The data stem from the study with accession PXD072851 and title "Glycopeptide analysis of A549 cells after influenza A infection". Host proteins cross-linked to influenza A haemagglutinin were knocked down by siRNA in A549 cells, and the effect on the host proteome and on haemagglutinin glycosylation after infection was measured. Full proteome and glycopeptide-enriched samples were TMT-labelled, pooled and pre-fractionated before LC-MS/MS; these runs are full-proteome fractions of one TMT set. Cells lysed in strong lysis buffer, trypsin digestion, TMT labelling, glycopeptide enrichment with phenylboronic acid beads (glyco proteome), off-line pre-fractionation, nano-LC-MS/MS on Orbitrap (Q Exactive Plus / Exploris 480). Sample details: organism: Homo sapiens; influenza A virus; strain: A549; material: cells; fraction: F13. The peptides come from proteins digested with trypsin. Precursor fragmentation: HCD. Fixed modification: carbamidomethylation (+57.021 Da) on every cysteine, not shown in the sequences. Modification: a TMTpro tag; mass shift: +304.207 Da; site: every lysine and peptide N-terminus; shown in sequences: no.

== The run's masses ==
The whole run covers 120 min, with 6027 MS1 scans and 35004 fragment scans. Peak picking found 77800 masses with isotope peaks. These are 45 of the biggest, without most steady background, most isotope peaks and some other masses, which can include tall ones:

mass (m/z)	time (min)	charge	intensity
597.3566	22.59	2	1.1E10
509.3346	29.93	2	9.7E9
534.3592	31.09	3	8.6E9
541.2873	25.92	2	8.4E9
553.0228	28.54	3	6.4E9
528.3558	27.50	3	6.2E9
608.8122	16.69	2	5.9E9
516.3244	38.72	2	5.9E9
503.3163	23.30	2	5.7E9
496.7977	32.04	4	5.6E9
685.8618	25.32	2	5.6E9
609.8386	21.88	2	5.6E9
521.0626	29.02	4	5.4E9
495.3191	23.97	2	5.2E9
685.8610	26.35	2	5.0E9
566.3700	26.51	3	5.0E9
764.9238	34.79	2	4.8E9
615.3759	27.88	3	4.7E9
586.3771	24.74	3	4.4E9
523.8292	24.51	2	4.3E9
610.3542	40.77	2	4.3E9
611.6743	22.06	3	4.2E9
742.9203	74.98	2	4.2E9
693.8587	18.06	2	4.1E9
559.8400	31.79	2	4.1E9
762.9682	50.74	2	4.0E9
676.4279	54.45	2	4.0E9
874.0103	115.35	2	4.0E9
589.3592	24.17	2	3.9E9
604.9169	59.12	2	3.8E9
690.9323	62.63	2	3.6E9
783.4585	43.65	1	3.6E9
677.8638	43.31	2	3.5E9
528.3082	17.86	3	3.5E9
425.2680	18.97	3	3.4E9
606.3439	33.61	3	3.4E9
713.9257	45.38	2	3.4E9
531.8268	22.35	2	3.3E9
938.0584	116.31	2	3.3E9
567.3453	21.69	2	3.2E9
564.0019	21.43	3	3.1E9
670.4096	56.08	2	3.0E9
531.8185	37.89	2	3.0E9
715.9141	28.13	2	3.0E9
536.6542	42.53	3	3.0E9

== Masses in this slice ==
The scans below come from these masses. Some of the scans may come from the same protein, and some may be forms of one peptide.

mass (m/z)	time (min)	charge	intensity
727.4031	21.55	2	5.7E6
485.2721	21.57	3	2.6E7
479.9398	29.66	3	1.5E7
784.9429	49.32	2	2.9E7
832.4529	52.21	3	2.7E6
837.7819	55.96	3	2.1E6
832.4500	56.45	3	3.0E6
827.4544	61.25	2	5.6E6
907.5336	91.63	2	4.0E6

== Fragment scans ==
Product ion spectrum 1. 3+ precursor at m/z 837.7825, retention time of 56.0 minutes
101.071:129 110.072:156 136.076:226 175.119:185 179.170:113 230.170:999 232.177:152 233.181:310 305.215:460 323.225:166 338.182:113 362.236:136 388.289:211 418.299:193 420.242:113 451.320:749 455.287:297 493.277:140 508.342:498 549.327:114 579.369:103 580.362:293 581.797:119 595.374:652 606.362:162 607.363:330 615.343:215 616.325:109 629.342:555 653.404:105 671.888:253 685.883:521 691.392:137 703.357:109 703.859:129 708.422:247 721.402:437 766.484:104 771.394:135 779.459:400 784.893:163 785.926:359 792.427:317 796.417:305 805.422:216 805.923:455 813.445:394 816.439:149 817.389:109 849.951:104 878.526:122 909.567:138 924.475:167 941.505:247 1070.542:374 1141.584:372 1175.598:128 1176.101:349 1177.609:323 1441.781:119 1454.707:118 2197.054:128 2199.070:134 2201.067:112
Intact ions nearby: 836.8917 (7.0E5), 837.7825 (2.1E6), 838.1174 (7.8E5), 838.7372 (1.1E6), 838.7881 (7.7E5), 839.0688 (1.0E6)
Peaks accounted for:
101.071 → imm. Q
305.215 → whole tag
362.236 → b1
451.320 → y1
455.287 → b3 2+
508.342 → y2
549.327 → b5 2+
595.374 → y3
629.342 → b6 2+
685.883 → b7 2+
721.402 → b8 2+
785.926 → b9 2+
796.417 → y4-NH3
813.445 → y4
849.951 → b10 2+
909.567 → b3
924.475 → y5-NH3
941.505 → y5
1070.542 → y6
1141.584 → y7
Best hit: GKDTSCLAEQW[Dioxidation]SGK, probability 0.90
Source protein: Protein canopy homolog 3 (CNPY3, Q9BT09)

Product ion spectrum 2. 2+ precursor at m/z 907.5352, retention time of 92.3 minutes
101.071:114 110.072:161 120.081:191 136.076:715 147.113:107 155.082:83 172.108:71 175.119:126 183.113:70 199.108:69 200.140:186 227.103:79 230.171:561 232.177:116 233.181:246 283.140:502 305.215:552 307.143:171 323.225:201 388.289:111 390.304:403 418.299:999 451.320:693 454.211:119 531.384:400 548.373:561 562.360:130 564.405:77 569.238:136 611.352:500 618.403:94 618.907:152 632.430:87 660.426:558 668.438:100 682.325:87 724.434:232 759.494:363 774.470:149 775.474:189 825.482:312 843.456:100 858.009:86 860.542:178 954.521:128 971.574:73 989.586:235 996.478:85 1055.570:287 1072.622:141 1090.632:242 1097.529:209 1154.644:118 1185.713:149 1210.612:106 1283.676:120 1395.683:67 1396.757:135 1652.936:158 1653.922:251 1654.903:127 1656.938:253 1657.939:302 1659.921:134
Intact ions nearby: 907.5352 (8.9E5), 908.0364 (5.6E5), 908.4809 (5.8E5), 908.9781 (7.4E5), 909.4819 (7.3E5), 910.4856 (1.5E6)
Peaks accounted for:
305.215 → whole tag
390.304 → a1
418.299 → b1
451.320 → y1
531.384 → b2
611.352 → y2
632.430 → a3
660.426 → b3
724.434 → y3
759.494 → b4
825.482 → y4
860.542 → b5
954.521 → y5
971.574 → b6-H2O
989.586 → b6
1055.570 → y6
1072.622 → b7-H2O
1090.632 → b7
1154.644 → y7
1185.713 → b8-H2O
1283.676 → y8
1396.757 → y9
Best hit: LIEVTETICK, probability 0.99
Source protein: Protein canopy homolog 3 (CNPY3, Q9BT09)

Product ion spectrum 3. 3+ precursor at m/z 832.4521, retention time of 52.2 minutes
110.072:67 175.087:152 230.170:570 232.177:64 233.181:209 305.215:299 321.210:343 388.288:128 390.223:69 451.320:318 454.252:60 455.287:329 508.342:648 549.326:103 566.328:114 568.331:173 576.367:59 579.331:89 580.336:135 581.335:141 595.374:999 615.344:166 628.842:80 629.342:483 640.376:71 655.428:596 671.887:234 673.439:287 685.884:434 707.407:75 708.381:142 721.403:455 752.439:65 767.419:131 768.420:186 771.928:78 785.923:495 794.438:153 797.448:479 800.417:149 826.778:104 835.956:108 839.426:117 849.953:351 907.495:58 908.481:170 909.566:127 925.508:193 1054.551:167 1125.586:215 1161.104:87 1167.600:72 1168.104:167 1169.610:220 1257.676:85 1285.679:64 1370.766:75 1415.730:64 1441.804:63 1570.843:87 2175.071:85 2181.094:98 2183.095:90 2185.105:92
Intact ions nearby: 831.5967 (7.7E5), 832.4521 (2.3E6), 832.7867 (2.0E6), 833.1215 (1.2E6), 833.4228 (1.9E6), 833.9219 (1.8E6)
Compared with scan 1, the neutral mass is about 15.99 Da lighter. Recurring here: scan 1's b6 2+, b7 2+, b8 2+, b9 2+, b10 2+, y1, y2 and y3. Moved by the same mass: scan 1's y4 to 797.448, y5 to 925.508, y6 to 1054.551, y7 to 1125.586.
Peaks accounted for:
305.215 → whole tag
390.223 → y4-H2O 2+
451.320 → y1
454.252 → y5-H2O 2+
455.287 → b3 2+
508.342 → y2
549.326 → b5 2+
595.374 → y3
629.342 → b6 2+
685.884 → b7 2+
721.403 → b8 2+
785.923 → b9 2+
797.448 → y4
826.778 → precursor-NH3 3+
849.953 → b10 2+
907.495 → y5-H2O
908.481 → y5-NH3
909.566 → b3
925.508 → y5
1054.551 → y6
1125.586 → y7
1257.676 → b6
1370.766 → b7
1441.804 → b8
1570.843 → b9
Best hit: GKDTSCLAEQW[Oxidation]SGK, probability 0.90
Source protein: Protein canopy homolog 3 (CNPY3, Q9BT09)

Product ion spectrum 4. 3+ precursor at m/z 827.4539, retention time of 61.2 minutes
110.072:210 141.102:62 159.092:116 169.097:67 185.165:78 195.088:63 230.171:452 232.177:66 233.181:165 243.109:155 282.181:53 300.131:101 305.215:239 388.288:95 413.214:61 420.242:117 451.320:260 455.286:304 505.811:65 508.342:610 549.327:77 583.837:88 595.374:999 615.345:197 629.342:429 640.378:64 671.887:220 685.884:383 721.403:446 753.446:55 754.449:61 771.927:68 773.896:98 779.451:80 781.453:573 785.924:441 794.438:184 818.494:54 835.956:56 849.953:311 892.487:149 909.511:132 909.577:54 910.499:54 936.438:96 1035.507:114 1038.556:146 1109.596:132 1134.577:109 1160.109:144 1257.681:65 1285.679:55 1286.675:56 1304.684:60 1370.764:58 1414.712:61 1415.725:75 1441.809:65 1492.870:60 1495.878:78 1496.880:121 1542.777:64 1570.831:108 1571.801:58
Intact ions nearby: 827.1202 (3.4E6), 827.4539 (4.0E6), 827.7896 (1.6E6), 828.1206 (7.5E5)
Peaks accounted for:
159.092 → imm. W
305.215 → whole tag
451.320 → y1
455.286 → b3 2+
505.811 → b4 2+
508.342 → y2
549.327 → b5 2+
595.374 → y3
629.342 → b6 2+
685.884 → b7 2+
721.403 → b8 2+
781.453 → y4
785.924 → b9 2+
849.953 → b10 2+
892.487 → y5-NH3
909.511 → y5
1038.556 → y6
1109.596 → y7
1257.681 → b6
1370.764 → b7
1441.809 → b8
1570.831 → b9
Best hit: GKDTSCLAEQWSGK isolated at M+1, probability 0.99
Source protein: Protein canopy homolog 3 (CNPY3, Q9BT09)

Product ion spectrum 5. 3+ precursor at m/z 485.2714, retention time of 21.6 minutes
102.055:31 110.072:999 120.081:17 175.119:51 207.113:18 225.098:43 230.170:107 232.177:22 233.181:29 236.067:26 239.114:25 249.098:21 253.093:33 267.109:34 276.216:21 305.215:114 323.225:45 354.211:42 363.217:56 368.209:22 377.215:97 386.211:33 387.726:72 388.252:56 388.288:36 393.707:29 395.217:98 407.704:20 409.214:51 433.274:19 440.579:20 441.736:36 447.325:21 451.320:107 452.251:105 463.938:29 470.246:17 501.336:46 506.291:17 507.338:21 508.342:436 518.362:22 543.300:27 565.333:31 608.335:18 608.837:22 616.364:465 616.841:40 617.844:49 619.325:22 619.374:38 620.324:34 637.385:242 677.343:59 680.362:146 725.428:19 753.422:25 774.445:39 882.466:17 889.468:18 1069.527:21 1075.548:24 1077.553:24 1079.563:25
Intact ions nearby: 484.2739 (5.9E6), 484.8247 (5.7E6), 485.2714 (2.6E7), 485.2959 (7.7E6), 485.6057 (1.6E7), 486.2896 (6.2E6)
Peaks accounted for:
102.055 → imm. E
110.072 → imm. H
225.098 → int. DH-CO
239.114 → int. HE-CO
249.098 → int. HE-H2O
253.093 → int. DH
267.109 → int. HE
305.215 → whole tag
387.726 → y4 2+
409.214 → b4 2+
451.320 → y1
452.251 → b1
463.938 → precursor-CH4SO 3+
501.336 → b2-CH4SO
508.342 → y2
565.333 → b2
616.364 → b3-CH4SO
619.374 → y3-H2O
637.385 → y3
680.362 → b3
753.422 → b4-CH4SO
774.445 → y4
882.466 → b5-CH4SO
889.468 → y5
Best hit: M[Oxidation]LDHEGK, probability 0.99
Source protein: Pre-mRNA-splicing factor ISY1 homolog (ISY1, Q9ULR0)

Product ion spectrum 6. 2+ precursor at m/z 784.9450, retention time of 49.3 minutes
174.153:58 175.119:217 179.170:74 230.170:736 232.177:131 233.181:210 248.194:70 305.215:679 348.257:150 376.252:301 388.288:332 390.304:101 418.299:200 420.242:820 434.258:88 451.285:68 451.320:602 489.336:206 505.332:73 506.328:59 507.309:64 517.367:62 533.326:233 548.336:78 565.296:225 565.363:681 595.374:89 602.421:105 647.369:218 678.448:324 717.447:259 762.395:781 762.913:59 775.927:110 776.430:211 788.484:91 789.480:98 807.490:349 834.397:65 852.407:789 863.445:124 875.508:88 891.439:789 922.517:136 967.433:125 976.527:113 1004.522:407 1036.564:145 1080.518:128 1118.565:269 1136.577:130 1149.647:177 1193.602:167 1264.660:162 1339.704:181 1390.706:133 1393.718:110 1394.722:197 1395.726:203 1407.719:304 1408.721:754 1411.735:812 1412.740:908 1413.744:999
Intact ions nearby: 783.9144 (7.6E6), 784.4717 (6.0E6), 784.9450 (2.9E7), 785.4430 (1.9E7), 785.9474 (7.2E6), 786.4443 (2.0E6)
Peaks accounted for:
305.215 → whole tag
420.242 → b1
451.320 → y1
505.332 → a2
533.326 → b2
548.336 → y2-NH3
565.363 → y2
647.369 → b3
678.448 → y3
762.395 → b4
776.430 → precursor-NH3 2+
789.480 → y4-H2O
807.490 → y4
863.445 → a5
891.439 → b5
922.517 → y5
976.527 → a6
1004.522 → b6
1036.564 → y6
1118.565 → b7
1149.647 → y7
Best hit: DLNDEINK, probability 0.99
Source protein: Pre-mRNA-splicing factor ISY1 homolog (ISY1, Q9ULR0)
Another precursor seems to contribute: ALLDASETTSTR, 2+, precursor 784.93. Ions: y1 175.119, b2 489.336, y5 565.296, b3 602.421, b4 717.447, b5 788.484, y8 852.407, y9 967.433, y10 1080.518, y11 1193.602

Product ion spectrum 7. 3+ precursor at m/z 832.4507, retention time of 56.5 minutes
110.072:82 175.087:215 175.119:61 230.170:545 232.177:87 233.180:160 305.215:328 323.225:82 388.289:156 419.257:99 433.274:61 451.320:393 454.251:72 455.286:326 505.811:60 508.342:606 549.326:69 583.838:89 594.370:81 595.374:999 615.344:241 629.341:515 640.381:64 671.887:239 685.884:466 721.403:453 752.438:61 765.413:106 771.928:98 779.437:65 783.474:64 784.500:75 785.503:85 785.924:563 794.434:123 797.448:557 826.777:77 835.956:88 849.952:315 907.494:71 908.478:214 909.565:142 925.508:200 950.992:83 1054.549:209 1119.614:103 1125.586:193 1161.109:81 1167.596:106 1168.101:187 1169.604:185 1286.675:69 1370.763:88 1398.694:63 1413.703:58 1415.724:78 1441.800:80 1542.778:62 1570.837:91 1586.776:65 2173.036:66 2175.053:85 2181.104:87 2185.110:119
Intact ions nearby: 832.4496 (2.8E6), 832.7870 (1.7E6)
Same precursor as scan 3, but 4 min later. The peaks in common include that scan's b10 2+, y1, y2, y3, y4, y5, y6 and y7.
Peaks accounted for:
305.215 → whole tag
451.320 → y1
454.251 → y5-H2O 2+
455.286 → b3 2+
505.811 → b4 2+
508.342 → y2
549.326 → b5 2+
595.374 → y3
629.341 → b6 2+
685.884 → b7 2+
721.403 → b8 2+
779.437 → y4-H2O
785.924 → b9 2+
797.448 → y4
826.777 → precursor-NH3 3+
849.952 → b10 2+
907.494 → y5-H2O
908.478 → y5-NH3
909.565 → b3
925.508 → y5
950.992 → b11 2+
1054.549 → y6
1125.586 → y7
1370.763 → b7
1398.694 → y9
1441.800 → b8
1570.837 → b9
1586.776 → y11
Best hit: GKDTSCLAEQW[Oxidation]SGK, probability 0.90
Source protein: Protein canopy homolog 3 (CNPY3, Q9BT09)

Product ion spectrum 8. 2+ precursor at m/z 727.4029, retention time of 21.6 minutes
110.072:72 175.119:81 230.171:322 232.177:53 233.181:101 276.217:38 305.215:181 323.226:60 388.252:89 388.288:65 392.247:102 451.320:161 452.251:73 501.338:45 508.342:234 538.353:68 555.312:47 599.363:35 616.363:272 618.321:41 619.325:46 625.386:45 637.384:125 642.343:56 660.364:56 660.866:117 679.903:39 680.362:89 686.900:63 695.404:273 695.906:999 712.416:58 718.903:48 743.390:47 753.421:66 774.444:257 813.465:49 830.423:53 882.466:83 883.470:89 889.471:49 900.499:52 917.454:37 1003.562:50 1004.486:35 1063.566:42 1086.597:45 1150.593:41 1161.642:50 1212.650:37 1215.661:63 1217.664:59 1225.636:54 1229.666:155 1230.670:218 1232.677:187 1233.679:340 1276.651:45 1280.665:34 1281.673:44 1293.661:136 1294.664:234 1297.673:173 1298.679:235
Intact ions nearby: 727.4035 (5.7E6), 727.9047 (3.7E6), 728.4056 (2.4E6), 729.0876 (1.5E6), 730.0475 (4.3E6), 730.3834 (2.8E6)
The same neutral mass as scan 5, at another charge and at about the same time. Shared peaks include scan 5's b1, b3, y1, y2, y3, y4 and y5.
Peaks accounted for:
110.072 → imm. H
305.215 → whole tag
451.320 → y1
452.251 → b1
501.338 → b2-CH4SO
508.342 → y2
616.363 → b3-CH4SO
637.384 → y3
680.362 → b3
695.404 → precursor-CH4SO 2+
753.421 → b4-CH4SO
774.444 → y4
882.466 → b5-CH4SO
883.470 → b5-CH4SO isotope
889.471 → y5
Best hit: M[Oxidation]LDHEGK, probability 0.90
Source protein: Pre-mRNA-splicing factor ISY1 homolog (ISY1, Q9ULR0)

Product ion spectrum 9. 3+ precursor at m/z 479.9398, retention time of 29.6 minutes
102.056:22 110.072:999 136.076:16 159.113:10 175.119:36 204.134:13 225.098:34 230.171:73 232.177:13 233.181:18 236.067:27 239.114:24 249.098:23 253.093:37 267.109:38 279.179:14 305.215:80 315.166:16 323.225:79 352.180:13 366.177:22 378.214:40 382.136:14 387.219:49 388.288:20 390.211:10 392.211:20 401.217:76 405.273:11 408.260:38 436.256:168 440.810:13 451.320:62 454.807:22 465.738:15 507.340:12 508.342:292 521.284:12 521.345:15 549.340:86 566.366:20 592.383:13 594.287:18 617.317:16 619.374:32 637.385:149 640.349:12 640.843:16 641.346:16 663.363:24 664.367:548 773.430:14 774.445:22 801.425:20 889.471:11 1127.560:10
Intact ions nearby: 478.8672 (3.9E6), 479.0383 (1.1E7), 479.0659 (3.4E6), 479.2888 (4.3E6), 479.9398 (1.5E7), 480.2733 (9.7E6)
Against scan 8, this peptide measures about 15.99 Da lighter. The peaks in common include scan 8's y1, y2, y3, y4 and y5. Shifted by that mass: that scan's b1 to 436.256, b3 to 664.367.
Peaks accounted for:
102.056 → imm. E
110.072 → imm. H
225.098 → int. DH-CO
239.114 → int. HE-CO
249.098 → int. HE-H2O
253.093 → int. DH
267.109 → int. HE
305.215 → whole tag
366.177 → int. LDH
382.136 → int. DHE
392.211 → b4-H2O 2+
401.217 → b4 2+
408.260 → a1
436.256 → b1
451.320 → y1
465.738 → b5 2+
508.342 → y2
521.345 → a2
549.340 → b2
619.374 → y3-H2O
637.385 → y3
664.367 → b3
773.430 → a4
774.445 → y4
801.425 → b4
889.471 → y5
Best hit: MLDHEGK, probability 0.99
Source protein: Pre-mRNA-splicing factor ISY1 homolog (ISY1, Q9ULR0)

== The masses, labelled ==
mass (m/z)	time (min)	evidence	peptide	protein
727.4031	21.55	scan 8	M[Oxidation]LDHEGK	ISY1
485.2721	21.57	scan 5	M[Oxidation]LDHEGK	ISY1
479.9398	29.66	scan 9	MLDHEGK	ISY1
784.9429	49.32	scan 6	DLNDEINK	ISY1
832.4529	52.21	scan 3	GKDTSCLAEQW[Oxidation]SGK	CNPY3
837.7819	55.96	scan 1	GKDTSCLAEQW[Dioxidation]SGK	CNPY3
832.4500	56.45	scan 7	GKDTSCLAEQW[Oxidation]SGK	CNPY3
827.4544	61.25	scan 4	GKDTSCLAEQWSGK isolated at M+1	CNPY3
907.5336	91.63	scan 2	LIEVTETICK	CNPY3

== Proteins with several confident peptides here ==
- Scans 1, 2, 3, 4 and 7: 2 peptides of Protein canopy homolog 3 (CNPY3, Q9BT09). These scans cover residues 96-105 and 201-214 of its 278 residues.
- Scans 5, 6, 8 and 9: 2 peptides of Pre-mRNA-splicing factor ISY1 homolog (ISY1, Q9ULR0). These scans cover residues 72-79 and 106-112 of its 285 residues.